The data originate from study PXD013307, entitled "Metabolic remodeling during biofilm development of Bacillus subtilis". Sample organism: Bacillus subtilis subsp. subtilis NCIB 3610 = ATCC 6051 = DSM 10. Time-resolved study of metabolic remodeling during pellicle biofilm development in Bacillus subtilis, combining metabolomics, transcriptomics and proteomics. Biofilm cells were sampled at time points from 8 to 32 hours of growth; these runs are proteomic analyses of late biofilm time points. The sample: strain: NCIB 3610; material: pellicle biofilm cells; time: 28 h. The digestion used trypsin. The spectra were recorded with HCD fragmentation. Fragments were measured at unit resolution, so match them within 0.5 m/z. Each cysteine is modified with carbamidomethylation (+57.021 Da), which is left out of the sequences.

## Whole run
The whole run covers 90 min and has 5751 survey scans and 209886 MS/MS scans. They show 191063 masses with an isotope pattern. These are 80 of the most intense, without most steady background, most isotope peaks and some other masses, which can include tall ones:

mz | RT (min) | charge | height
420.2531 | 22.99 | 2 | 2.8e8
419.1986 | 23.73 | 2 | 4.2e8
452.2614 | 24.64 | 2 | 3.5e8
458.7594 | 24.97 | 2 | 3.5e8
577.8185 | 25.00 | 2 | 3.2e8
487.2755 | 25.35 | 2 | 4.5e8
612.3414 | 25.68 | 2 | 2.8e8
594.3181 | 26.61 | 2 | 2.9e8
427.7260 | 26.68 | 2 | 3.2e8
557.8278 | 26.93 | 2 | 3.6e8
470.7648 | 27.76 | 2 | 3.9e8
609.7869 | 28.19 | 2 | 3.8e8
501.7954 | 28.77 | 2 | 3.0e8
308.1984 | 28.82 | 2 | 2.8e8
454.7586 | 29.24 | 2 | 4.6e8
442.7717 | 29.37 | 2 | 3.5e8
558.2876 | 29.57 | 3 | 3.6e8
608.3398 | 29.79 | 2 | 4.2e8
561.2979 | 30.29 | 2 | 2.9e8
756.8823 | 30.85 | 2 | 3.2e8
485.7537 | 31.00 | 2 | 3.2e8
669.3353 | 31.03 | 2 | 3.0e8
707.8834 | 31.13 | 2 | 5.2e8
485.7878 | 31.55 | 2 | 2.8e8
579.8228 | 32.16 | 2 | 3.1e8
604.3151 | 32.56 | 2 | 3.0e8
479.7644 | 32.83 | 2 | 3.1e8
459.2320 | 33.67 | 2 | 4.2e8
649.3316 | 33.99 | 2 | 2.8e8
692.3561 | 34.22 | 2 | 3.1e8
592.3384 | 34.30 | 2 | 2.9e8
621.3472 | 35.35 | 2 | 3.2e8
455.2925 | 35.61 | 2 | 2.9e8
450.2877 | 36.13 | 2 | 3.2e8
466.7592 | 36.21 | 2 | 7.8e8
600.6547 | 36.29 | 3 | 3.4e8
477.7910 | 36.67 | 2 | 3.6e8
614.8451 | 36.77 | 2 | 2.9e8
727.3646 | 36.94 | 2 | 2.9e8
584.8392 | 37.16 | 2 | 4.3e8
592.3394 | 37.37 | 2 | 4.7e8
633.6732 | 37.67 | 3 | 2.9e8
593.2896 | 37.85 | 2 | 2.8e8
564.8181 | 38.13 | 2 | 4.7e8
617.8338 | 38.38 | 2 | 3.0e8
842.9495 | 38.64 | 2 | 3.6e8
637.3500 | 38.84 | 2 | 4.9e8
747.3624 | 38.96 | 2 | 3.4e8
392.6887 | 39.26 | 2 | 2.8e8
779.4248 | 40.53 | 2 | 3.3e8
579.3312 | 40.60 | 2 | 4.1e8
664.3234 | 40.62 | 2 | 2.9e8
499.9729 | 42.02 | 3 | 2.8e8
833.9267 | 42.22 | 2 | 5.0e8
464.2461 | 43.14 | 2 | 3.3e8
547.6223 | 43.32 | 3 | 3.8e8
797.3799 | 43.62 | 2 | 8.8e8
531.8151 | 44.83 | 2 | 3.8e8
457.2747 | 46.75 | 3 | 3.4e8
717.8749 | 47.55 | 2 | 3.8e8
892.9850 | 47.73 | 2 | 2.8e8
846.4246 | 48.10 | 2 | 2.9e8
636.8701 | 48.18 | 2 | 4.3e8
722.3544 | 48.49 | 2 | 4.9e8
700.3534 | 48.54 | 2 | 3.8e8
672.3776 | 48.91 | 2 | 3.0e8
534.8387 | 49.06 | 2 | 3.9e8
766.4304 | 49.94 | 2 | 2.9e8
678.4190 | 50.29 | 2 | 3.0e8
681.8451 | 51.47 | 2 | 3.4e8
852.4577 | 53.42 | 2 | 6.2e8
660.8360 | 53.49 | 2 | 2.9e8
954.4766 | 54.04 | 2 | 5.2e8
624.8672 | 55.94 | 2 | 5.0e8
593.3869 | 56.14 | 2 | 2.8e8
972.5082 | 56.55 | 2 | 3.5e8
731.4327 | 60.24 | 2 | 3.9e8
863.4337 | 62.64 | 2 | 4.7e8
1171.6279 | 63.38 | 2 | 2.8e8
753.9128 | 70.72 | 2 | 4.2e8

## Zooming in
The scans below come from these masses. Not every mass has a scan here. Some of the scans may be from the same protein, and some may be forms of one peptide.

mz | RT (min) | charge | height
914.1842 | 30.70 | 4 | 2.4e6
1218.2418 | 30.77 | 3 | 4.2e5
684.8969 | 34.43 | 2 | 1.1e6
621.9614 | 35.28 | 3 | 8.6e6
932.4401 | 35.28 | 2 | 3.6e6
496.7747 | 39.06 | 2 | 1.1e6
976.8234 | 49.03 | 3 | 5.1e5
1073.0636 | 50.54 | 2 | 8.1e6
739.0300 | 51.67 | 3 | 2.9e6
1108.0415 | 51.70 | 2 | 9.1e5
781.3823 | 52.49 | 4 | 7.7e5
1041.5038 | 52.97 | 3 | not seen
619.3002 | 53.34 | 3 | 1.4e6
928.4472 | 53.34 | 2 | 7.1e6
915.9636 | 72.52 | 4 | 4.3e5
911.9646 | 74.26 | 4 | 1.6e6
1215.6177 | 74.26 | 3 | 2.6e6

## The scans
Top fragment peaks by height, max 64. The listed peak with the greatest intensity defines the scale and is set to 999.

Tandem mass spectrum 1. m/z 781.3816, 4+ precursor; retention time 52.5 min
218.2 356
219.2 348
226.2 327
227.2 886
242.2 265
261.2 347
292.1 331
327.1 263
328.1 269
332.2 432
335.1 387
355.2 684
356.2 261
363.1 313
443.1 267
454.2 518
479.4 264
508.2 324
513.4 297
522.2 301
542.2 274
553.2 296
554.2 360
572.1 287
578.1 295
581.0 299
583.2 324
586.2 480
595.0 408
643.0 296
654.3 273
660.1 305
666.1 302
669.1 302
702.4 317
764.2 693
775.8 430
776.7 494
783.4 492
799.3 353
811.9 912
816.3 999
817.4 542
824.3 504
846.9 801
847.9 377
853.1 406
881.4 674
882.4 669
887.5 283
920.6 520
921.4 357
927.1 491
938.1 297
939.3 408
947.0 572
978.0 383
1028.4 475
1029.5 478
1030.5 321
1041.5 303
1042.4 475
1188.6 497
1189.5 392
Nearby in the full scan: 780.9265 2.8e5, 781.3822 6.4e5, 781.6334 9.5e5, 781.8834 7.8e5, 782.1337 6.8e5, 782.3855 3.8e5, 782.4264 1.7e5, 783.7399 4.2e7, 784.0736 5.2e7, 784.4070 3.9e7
Suggested sequence: KEGQTGTNPEQLFAAGYAACFGGALEHVAK (0.99)
Fragment ions: b8 = 816.3, y17++ = 846.9, y9 = 881.4, b8 M+1 = 817.4, y18++ = 920.6, y4 = 454.2, y8 = 824.3, y11 = 1188.6, b10 = 1042.4, y10 = 1028.4, y15++ = 775.8, y11 M+1 = 1189.5, y2 = 218.2, y5 = 583.2, y20++ = 1041.5, b4 = 443.1

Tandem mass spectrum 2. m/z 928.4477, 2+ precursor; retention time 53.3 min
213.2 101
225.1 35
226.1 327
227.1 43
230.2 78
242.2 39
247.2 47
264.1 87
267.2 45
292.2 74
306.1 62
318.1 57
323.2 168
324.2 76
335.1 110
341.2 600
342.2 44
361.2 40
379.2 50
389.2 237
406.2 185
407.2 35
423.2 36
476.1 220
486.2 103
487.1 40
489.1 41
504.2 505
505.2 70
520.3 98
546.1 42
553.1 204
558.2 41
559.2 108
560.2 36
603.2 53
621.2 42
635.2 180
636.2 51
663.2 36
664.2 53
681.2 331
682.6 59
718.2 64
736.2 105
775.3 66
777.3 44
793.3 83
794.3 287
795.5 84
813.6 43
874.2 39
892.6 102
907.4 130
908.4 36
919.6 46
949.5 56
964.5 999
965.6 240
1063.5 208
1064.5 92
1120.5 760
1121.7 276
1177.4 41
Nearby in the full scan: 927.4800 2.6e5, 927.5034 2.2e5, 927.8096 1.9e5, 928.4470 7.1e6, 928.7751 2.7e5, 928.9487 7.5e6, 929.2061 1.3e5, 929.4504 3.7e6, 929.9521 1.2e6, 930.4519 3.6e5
Suggested sequence: DPQYMTGVGLIQFACR (0.99)
Fragment ions: y8 = 964.5, y10 = 1120.5, b3 = 341.2, b4 = 504.2, y5 = 681.2, y6 = 794.3, y10 M+1 = 1121.7, y8 M+1 = 965.6, a4 = 476.1, y9 = 1063.5, y4 = 553.1, y3 = 406.2, b5 = 635.2, b3-H2O = 323.2, y7 = 907.4, y2 = 335.1, b6 = 736.2, b4-H2O = 486.2, b2 = 213.2, y9 M+1 = 1064.5, y6 M+1 = 795.5, b7 = 793.3, b4 M+1 = 505.2, b7-H2O = 775.3, b6-H2O = 718.2, y2-NH3 = 318.1, b9 = 949.5, y5-NH3 = 664.2, b5 M+1 = 636.2, y6-NH3 = 777.3, y5-H2O = 663.2, y7 M+1 = 908.4, y3 M+1 = 407.2

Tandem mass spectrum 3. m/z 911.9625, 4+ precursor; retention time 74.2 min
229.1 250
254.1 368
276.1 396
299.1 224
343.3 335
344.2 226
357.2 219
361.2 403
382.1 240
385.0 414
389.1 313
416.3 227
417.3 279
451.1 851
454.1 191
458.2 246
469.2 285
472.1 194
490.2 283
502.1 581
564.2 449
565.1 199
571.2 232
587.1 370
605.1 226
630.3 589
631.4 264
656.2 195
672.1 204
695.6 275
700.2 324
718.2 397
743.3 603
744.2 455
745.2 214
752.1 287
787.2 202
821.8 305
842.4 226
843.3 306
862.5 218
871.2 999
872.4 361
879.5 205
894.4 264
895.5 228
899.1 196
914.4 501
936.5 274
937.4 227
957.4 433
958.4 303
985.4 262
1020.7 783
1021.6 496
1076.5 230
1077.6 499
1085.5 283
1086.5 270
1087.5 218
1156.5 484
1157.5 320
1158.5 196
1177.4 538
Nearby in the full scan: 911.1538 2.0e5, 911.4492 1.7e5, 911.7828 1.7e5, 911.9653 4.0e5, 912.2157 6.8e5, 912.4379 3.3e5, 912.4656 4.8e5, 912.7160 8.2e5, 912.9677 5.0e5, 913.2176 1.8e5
Suggested sequence: SMGITDLPGGFVLTGGQAAMPGVMSLAQDVLQNNVR (0.90)
Fragment ions: y6 = 743.3, y5 = 630.3, y4 = 502.1, y10 = 1156.5, y8 = 957.4, b7 = 718.2, b3 = 276.1, b7-H2O = 700.2, y10 M+1 = 1157.5, b4 = 389.1, y8 M+1 = 958.4, y9 = 1085.5, b5 = 490.2, y17++ = 936.5, y5 M+1 = 631.4, b11 = 1076.5, b6 = 605.1, y7 = 842.4, b5-H2O = 472.1

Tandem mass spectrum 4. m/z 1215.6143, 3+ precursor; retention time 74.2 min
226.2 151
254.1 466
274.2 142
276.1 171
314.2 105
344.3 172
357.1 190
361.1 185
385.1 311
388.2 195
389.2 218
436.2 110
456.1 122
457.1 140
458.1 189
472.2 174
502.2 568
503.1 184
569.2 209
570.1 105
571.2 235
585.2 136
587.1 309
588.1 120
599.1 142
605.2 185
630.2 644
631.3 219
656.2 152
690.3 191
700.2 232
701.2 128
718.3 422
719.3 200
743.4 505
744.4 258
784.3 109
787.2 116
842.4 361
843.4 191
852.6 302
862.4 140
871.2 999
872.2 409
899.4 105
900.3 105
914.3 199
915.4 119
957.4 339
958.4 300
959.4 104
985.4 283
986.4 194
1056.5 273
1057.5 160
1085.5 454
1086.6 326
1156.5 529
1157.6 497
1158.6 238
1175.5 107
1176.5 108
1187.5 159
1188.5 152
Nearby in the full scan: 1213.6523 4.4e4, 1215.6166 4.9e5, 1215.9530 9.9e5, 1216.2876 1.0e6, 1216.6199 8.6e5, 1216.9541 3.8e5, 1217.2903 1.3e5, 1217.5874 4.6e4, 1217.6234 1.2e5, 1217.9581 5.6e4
The same neutral mass as scan 3, at another charge and at about the same time. Recurring here: that scan's b7, y4, y5, y6, y7, y8, y9 and y10.
Suggested sequence: SMGITDLPGGFVLTGGQAAMPGVMSLAQDVLQNNVR (0.90)
Fragment ions: y16++ = 871.2, y5 = 630.2, y4 = 502.2, y10 = 1156.5, y6 = 743.4, y9 = 1085.5, b7 = 718.3, y7 = 842.4, y8 = 957.4, y9 M+1 = 1086.6, b6-H2O = 587.1, y6 M+1 = 744.4, b7-H2O = 700.2, y5 M+1 = 631.3, b4 = 389.2, b7 M+1 = 719.3, y3 = 388.2, y7 M+1 = 843.4, a4 = 361.1, b6 = 605.2, y4 M+1 = 503.1, b5-H2O = 472.2, b3 = 276.1, y2 = 274.2, b7-H2O M+1 = 701.2, b6-H2O M+1 = 588.1, b12 = 1175.5

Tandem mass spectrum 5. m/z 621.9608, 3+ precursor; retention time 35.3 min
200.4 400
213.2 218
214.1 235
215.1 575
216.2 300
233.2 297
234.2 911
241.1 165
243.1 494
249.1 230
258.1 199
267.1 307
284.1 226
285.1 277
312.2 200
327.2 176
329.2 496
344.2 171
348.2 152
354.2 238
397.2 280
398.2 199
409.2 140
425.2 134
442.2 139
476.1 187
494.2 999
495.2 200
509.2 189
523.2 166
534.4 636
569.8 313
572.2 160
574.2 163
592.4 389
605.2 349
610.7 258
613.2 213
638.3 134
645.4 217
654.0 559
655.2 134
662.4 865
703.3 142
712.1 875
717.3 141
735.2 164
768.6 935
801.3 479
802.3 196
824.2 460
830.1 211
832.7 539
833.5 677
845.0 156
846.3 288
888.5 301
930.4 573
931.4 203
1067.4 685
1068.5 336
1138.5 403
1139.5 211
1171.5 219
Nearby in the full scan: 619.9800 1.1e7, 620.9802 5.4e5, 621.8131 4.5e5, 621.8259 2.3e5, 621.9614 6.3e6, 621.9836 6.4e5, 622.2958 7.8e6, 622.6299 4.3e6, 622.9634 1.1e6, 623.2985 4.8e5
Suggested sequence: AQELVNAAHEFCPYSK (0.99)
Fragment ions: y4 = 494.2, y13++ = 768.6, y2 = 234.2, y12++ = 712.1, y11++ = 662.4, y8 = 1067.4, y8++ = 534.4, y7 = 930.4, y5 = 654.0, y14++ = 832.7, b3 = 329.2, y6 = 801.3, y9 = 1138.5, y10++ = 605.2, y8 M+1 = 1068.5, y9++ = 569.8, y3 = 397.2, y9 M+1 = 1139.5, y7 M+1 = 931.4, b3-NH3 = 312.2, y4 M+1 = 495.2, y6 M+1 = 802.3, b5-H2O or b10-H2O++ = 523.2, b4 = 442.2, b4-NH3 = 425.2, b6-NH3 = 638.3

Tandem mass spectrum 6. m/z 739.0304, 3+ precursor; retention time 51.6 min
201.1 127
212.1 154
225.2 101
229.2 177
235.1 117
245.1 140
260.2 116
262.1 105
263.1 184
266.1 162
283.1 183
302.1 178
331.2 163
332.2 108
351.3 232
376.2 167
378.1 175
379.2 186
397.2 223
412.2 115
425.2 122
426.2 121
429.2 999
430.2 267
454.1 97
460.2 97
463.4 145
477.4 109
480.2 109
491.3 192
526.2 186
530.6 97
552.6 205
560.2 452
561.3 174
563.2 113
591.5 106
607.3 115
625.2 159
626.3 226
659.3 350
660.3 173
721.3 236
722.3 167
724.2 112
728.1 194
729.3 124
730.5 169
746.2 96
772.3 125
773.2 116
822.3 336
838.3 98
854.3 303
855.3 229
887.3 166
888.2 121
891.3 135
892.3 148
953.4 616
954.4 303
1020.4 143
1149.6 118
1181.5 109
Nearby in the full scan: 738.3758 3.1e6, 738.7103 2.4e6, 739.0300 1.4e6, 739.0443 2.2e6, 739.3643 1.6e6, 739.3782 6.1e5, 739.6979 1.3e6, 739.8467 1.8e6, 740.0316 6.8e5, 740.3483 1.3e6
Suggested sequence: AGHITSDDGVLDFDIVMPNAK (0.99)
Fragment ions: y4 = 429.2, b10 = 953.4, y5 = 560.2, y6 = 659.3, b9 = 854.3, b10 M+1 = 954.4, y4 M+1 = 430.2, b4 = 379.2, y5 M+1 = 561.3, y6 M+1 = 660.3, y8 = 887.3, b3 = 266.1, y2-NH3 = 201.1, y7 = 772.3, y8 M+1 = 888.2, y10 = 1149.6, y4-NH3 = 412.2, b12 = 1181.5, b10++ = 477.4, b5 = 480.2, b12++ = 591.5

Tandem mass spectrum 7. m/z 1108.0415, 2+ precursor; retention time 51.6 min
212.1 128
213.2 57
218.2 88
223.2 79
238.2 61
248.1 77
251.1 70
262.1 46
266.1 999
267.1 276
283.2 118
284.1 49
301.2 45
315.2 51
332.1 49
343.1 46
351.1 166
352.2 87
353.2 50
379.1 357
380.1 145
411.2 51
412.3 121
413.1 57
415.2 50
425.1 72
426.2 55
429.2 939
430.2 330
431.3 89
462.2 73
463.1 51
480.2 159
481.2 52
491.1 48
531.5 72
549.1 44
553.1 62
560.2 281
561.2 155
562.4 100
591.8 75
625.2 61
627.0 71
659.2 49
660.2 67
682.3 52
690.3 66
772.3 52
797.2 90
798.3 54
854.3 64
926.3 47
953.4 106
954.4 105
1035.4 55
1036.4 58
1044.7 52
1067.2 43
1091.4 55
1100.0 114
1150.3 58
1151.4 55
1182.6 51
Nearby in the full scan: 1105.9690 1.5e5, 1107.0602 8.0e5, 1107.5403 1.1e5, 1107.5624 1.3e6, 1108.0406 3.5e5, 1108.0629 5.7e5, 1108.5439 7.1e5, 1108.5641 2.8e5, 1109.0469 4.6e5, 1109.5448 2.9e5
The same neutral mass as scan 6, in a different charge state and at about the same time. Recurring here: that scan's b4, b5, b9, b10, y4, y5, y6 and y7.
Suggested sequence: AGHITSDDGVLDFDIVMPNAK (0.99)
Fragment ions: b3 = 266.1, y4 = 429.2, b4 = 379.1, y4 M+1 = 430.2, y5 = 560.2, a4 = 351.1, b5 = 480.2, p-NH3++ = 1100.0, b10 = 953.4, b8 = 797.2, y2 = 218.2, b3-H2O = 248.1, b5-H2O = 462.2, b9 = 854.3, a3 = 238.2, b8 M+1 = 798.3, b5 M+1 = 481.2, b7 = 682.3, y7 = 772.3, y4-H2O = 411.2, y6 = 659.2, y3 = 332.1, b6-H2O = 549.1

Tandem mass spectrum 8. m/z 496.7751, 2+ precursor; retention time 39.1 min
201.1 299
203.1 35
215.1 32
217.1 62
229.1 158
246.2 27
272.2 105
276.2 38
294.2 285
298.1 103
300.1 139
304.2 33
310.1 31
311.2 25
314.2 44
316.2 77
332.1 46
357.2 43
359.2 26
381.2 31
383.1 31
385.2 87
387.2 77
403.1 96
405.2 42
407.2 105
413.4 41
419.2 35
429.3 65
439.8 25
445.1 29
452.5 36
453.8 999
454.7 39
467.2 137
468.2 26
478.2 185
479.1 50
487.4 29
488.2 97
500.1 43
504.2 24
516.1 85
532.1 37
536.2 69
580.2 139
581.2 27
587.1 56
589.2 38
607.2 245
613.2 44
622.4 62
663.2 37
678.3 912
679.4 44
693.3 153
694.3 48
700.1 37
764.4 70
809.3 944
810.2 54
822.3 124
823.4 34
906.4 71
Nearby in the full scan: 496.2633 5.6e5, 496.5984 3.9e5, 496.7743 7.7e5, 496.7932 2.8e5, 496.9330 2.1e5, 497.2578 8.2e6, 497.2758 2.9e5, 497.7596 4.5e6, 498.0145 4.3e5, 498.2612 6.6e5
Suggested sequence: GLELIYER (0.90)
Fragment ions: y5 = 693.3, b3 = 300.1, y4 = 580.2, y3 = 467.2, y6 = 822.3, a3 = 272.2, a4 = 385.2, y5 M+1 = 694.3, y6 M+1 = 823.4, y2 = 304.2, y4 M+1 = 581.2

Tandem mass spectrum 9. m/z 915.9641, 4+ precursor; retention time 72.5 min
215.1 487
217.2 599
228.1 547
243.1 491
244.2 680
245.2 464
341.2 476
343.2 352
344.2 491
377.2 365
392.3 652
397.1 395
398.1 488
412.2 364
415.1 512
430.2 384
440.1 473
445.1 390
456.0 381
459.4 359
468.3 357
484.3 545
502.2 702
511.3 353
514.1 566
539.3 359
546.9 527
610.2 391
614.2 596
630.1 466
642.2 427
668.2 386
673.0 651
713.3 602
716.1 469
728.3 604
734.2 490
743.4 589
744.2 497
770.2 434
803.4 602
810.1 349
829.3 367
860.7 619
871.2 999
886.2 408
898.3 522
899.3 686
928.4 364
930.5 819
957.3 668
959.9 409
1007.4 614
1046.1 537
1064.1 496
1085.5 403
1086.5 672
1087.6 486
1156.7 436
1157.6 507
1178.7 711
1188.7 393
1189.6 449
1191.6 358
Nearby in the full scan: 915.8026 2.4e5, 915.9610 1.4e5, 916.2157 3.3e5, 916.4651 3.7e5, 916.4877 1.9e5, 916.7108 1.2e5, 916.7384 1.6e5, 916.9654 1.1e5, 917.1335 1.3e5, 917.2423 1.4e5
Compared with scan 4, this peptide measures about 16.01 Da heavier. The peaks in common include that scan's y4, y5, y6, y8, y9 and y10. Moved by the same mass: that scan's b7 to 734.2, b12 to 1191.6.
Suggested sequence: SM(+15.99)GITDLPGGFVLTGGQAAMPGVMSLAQDVLQNNVR (0.85)
Fragment ions: y4 = 502.2, y8 = 957.3, y19++ = 1007.4, y6 = 743.4, b7 = 734.2, y5 = 630.1, y10 = 1156.7, y9 = 1085.5, b12 = 1191.6

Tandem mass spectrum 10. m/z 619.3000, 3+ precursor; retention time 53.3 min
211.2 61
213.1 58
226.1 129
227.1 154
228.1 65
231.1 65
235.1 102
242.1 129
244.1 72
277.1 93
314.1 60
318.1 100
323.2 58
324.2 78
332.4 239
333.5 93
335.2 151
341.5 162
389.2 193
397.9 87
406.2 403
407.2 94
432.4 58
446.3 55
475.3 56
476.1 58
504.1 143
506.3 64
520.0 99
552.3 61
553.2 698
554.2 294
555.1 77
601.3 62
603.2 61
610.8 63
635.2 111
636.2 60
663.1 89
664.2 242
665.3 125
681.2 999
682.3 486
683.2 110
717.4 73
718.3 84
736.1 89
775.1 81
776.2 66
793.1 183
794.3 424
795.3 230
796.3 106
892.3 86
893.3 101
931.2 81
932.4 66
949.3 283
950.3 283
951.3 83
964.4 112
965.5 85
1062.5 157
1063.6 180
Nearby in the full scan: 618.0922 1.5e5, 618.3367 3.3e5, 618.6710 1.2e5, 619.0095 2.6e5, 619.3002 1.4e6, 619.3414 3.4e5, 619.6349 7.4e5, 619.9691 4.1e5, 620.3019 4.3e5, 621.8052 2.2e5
Same neutral mass as scan 2, in a different charge state and at about the same time. Shared peaks include scan 2's b9, y2, y3, y4, y5, y6, y8 and y9.
Suggested sequence: DPQYMTGVGLIQFACR (0.99)
Fragment ions: y5 = 681.2, y4 = 553.2, y5 M+1 = 682.3, y6 = 794.3, y3 = 406.2, y4 M+1 = 554.2, b9 = 949.3, y5-NH3 = 664.2, y6 M+1 = 795.3, b7 = 793.1, y9 = 1063.6, b10 = 1062.5, y2 = 335.2, b4 = 504.1, y5-NH3 M+1 = 665.3, y8 = 964.4, b5 = 635.2, y2-NH3 or b5++ = 318.1, y3 M+1 = 407.2, y4++ = 277.1, b6 = 736.1, y6++ = 397.9, b8 = 892.3, y8 M+1 = 965.5, b6-H2O = 718.3, b3-NH3 = 324.2, b5 M+1 = 636.2, b3-H2O = 323.2, b2 = 213.1, b9++ = 475.3

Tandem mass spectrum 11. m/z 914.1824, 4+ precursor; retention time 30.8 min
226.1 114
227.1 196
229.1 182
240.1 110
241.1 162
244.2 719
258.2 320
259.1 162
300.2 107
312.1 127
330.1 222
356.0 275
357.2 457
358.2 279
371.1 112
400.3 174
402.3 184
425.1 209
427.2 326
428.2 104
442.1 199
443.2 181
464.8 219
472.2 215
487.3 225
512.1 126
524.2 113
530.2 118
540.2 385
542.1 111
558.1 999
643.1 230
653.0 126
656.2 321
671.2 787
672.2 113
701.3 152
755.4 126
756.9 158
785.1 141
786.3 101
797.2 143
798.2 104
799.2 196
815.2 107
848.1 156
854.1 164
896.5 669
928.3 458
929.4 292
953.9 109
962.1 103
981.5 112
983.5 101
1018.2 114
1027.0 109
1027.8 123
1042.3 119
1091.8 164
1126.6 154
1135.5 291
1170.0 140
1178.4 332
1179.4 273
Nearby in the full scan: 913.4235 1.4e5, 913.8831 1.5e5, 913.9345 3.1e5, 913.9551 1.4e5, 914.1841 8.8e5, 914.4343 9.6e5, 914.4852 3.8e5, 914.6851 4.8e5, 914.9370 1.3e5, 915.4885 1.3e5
Suggested sequence: MPEEAIQEIAVSSSEEQEQHHHQNEVQQRPK via the M+1 peak (0.25); or MPEEAIQEIAVSSSEEQEQ(+0.98)HHHQNEVQQRPK (0.20); or MPEEAIQEIAVSSSEEQ(+0.98)EQHHHQNEVQQRPK (0.15); or MPEEAIQEIAVSSSEEQEQHHHQN(+0.98)EVQQRPK (0.10)
Fragment ions, taking the likeliest candidate: b5 = 558.1, b6 = 671.2, y2 = 244.2, b8 = 928.3, b5-H2O = 540.2, y19++ = 1178.4, y5 = 656.2, b8 M+1 = 929.4, a3 = 330.1, y2-NH3 = 227.1, b7 = 799.2, b2 = 229.1, y3 = 400.3, y18+++ = 756.9, y9 = 1126.6, y6 = 755.4, y2-H2O = 226.1, b6 M+1 = 672.2, y8-NH3 = 981.5, y15++ = 962.1

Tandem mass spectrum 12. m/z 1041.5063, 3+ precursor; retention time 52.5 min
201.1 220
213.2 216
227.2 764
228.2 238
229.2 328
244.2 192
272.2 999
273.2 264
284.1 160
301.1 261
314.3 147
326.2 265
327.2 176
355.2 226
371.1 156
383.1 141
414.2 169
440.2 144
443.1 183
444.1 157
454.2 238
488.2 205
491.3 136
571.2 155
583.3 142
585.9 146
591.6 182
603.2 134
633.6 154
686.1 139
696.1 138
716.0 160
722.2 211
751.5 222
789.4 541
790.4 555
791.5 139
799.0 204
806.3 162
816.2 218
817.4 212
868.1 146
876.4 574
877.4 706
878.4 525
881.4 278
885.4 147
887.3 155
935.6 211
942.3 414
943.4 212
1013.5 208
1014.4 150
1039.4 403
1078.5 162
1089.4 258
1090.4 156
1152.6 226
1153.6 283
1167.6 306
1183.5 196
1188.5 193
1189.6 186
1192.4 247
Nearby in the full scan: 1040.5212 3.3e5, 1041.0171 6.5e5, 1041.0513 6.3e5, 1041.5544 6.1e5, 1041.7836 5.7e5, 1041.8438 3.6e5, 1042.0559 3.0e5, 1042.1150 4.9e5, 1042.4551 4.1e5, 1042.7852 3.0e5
The same neutral mass as scan 1, at another charge and at about the same time. Recurring here: that scan's b4, b8, y4, y5, y9 and y11.
Suggested sequence: KEGQTGTNPEQLFAAGYAACFGGALEHVAK (0.90)
Fragment ions: y9 = 881.4, b6++ = 301.1, y4 = 454.2, b14++ = 751.5, b8 = 816.2, y11 = 1188.5, b4 = 443.1, b13++ = 716.0, a9 = 885.4, b11++ = 585.9, y5 = 583.3, y6 = 696.1

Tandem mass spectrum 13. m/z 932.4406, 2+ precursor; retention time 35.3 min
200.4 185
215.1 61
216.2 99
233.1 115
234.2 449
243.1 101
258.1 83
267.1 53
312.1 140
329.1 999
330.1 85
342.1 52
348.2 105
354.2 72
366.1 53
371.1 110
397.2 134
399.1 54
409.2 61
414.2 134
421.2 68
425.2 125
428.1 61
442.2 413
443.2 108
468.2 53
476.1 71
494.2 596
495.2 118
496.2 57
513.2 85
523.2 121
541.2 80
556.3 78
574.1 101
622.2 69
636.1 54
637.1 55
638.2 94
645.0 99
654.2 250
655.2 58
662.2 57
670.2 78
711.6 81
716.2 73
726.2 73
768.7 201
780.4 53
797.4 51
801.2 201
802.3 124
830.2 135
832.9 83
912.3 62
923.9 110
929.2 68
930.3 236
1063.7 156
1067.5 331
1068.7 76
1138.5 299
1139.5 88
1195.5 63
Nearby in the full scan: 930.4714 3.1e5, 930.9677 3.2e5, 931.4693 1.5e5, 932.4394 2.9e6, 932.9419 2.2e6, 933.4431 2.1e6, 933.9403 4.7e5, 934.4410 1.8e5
Same neutral mass as scan 5, at another charge and at about the same time. The peaks in common include that scan's y4, y5, y6, y7, y8, y9, y13++ and y14++.
Suggested sequence: AQELVNAAHEFCPYSK (0.99)
Fragment ions: b3 = 329.1, y4 = 494.2, y2 = 234.2, b4 = 442.2, y8 = 1067.5, y9 = 1138.5, y5 = 654.2, y7 = 930.3, y13++ = 768.7, y6 = 801.2, b10 = 1063.7, b3-NH3 = 312.1, y3 = 397.2, a4 = 414.2, b4-NH3 = 425.2, y6 M+1 = 802.3, b5-H2O = 523.2, y4 M+1 = 495.2, b4 M+1 = 443.2, y2-H2O = 216.2, b6-NH3 = 638.2, y9 M+1 = 1139.5, a5 = 513.2, y14++ = 832.9, b5 = 541.2, y7-H2O = 912.3, y5 M+1 = 655.2, b8-NH3 = 780.4, b8 = 797.4

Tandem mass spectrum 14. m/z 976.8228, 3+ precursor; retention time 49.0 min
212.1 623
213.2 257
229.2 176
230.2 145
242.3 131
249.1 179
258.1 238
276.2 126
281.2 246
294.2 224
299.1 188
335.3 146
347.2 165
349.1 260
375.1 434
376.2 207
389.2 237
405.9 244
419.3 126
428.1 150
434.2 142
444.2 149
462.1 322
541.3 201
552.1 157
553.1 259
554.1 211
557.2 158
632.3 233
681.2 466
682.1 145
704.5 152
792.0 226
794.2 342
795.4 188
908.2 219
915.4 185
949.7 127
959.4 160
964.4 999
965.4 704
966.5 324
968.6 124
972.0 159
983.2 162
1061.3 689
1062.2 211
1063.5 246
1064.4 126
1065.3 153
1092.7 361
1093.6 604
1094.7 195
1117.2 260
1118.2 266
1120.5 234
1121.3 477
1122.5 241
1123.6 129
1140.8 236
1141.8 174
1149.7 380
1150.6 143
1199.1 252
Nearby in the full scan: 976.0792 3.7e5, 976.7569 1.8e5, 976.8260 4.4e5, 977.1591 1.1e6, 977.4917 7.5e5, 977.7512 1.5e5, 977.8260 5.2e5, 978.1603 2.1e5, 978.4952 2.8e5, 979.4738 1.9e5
Relative to scan 2, the neutral mass is about 1072.57 Da heavier. Shared peaks include scan 2's y4, y5, y6, y8, y9 and y10.
Suggested sequence: VASPNYIGVRDPQYM(+15.99)TGVGLIQFACR (0.90)
Fragment ions: y8 = 964.4, y8 M+1 = 965.4, y5 = 681.2, y19++ = 1092.7, y6 = 794.2, y4 = 553.1, y9 = 1063.5, b3 = 258.1, y10 = 1120.5, b6 = 632.3, y6 M+1 = 795.4, b18++ = 983.2, y5 M+1 = 682.1, y9 M+1 = 1064.4

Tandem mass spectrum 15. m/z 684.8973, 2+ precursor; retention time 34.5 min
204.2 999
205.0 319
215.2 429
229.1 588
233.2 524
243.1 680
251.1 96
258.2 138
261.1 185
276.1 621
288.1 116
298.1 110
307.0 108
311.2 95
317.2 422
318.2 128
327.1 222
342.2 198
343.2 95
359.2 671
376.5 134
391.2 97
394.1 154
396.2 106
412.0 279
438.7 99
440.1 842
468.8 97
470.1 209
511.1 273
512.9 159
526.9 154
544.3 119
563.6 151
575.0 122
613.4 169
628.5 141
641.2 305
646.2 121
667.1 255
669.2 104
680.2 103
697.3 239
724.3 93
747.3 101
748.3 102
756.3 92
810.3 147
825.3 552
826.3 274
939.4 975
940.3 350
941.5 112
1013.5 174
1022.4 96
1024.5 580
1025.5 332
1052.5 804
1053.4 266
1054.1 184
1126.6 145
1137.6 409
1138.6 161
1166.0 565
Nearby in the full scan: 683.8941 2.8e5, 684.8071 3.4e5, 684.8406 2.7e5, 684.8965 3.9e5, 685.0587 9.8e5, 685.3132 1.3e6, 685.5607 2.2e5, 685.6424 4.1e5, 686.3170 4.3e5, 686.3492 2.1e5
Suggested sequence: IEITRPDNIIGK (0.99)
Fragment ions: y2 = 204.2, b8 = 939.4, b9 = 1052.5, b2 = 243.1, b7 = 825.3, a2 = 215.2, y3 = 317.2, b8 M+1 = 940.3, b7 M+1 = 826.3, b9 M+1 = 1053.4, y9 = 1013.5, b5 = 613.4, b9++ = 526.9, y10 = 1126.6, y11++ = 628.5, y5 = 544.3, y7 = 756.3

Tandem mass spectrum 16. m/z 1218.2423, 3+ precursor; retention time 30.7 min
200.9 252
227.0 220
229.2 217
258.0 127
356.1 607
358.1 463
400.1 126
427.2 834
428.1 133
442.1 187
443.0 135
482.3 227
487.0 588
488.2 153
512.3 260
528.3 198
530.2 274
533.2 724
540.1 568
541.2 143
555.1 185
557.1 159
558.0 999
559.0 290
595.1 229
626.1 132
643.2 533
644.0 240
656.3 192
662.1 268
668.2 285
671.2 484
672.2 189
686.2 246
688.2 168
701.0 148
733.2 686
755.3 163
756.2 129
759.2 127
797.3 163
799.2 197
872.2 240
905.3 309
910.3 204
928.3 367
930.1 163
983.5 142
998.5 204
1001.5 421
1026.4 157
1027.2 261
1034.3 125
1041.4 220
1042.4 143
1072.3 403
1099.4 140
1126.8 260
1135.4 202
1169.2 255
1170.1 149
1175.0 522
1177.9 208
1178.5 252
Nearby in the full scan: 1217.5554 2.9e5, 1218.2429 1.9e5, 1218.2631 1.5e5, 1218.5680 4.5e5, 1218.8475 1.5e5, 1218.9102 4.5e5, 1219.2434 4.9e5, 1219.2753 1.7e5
Suggested sequence: MPEEAIQEIAVSSSEEQEQHHHQNEVQQRPK (0.99)
Fragment ions: b5 = 558.0, b4 = 487.0, b5-H2O = 540.1, b6 = 671.2, b3 = 358.1, b8 = 928.3, b5 M+1 = 559.0, a5 = 530.2, b20++ = 1126.8, a2 or y3++ = 200.9, y2-NH3 = 227.0, b9 = 1041.4, b2 = 229.2, y19++ = 1177.9, y8 = 998.5, b8-H2O = 910.3, y4 = 528.3, b7 = 799.2, y5 = 656.3, b6 M+1 = 672.2, y6 = 755.3, b17++ = 930.1, y16++ = 1026.4, b4 M+1 = 488.2, y11++ = 701.0, b9 M+1 = 1042.4, b5-H2O M+1 = 541.2, y28+++ = 1099.4, y3 = 400.1

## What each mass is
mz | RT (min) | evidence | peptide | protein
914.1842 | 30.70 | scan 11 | MPEEAIQEIAVSSSEEQEQHHHQNEVQQRPK via the M+1 peak (only a guess) | ftsA, if the peptide is right
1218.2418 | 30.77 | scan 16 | MPEEAIQEIAVSSSEEQEQHHHQNEVQQRPK | ftsA
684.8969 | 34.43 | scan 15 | IEITRPDNIIGK | coaX
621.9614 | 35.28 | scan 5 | AQELVNAAHEFCPYSK | ohrB
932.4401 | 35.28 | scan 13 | AQELVNAAHEFCPYSK | ohrB
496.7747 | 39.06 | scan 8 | GLELIYER | coaX
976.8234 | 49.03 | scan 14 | VASPNYIGVRDPQYM(+15.99)TGVGLIQFACR | ftsA
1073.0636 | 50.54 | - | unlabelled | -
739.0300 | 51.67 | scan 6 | AGHITSDDGVLDFDIVMPNAK | ohrB
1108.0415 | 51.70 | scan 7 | AGHITSDDGVLDFDIVMPNAK | ohrB
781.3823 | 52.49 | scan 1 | KEGQTGTNPEQLFAAGYAACFGGALEHVAK | ohrB
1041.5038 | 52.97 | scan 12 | KEGQTGTNPEQLFAAGYAACFGGALEHVAK | ohrB
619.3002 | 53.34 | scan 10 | DPQYMTGVGLIQFACR | ftsA
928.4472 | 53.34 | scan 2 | DPQYMTGVGLIQFACR | ftsA
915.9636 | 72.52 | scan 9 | SM(+15.99)GITDLPGGFVLTGGQAAMPGVMSLAQDVLQNNVR | ftsA
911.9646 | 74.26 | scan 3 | SMGITDLPGGFVLTGGQAAMPGVMSLAQDVLQNNVR | ftsA
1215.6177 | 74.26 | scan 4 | SMGITDLPGGFVLTGGQAAMPGVMSLAQDVLQNNVR | ftsA

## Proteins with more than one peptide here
- Scans 1, 5, 6, 7, 12 and 13: 3 peptides of Organic hydroperoxide resistance protein OhrB (ohrB, P80242). These scans cover residues 15-65 and 108-123 of its 136 residues.
- Scans 2, 3, 4, 9, 10, 14 and 16: 4 peptides of Cell division protein FtsA (ftsA, P28264). These scans cover residues 312-373 and 386-416 of its 440 residues. Scan 11 may belong here too.
- Scans 8 and 15: 2 peptides of Type III pantothenate kinase (coaX, P37564). These scans cover residues 171-182 and 245-252 of its 258 residues.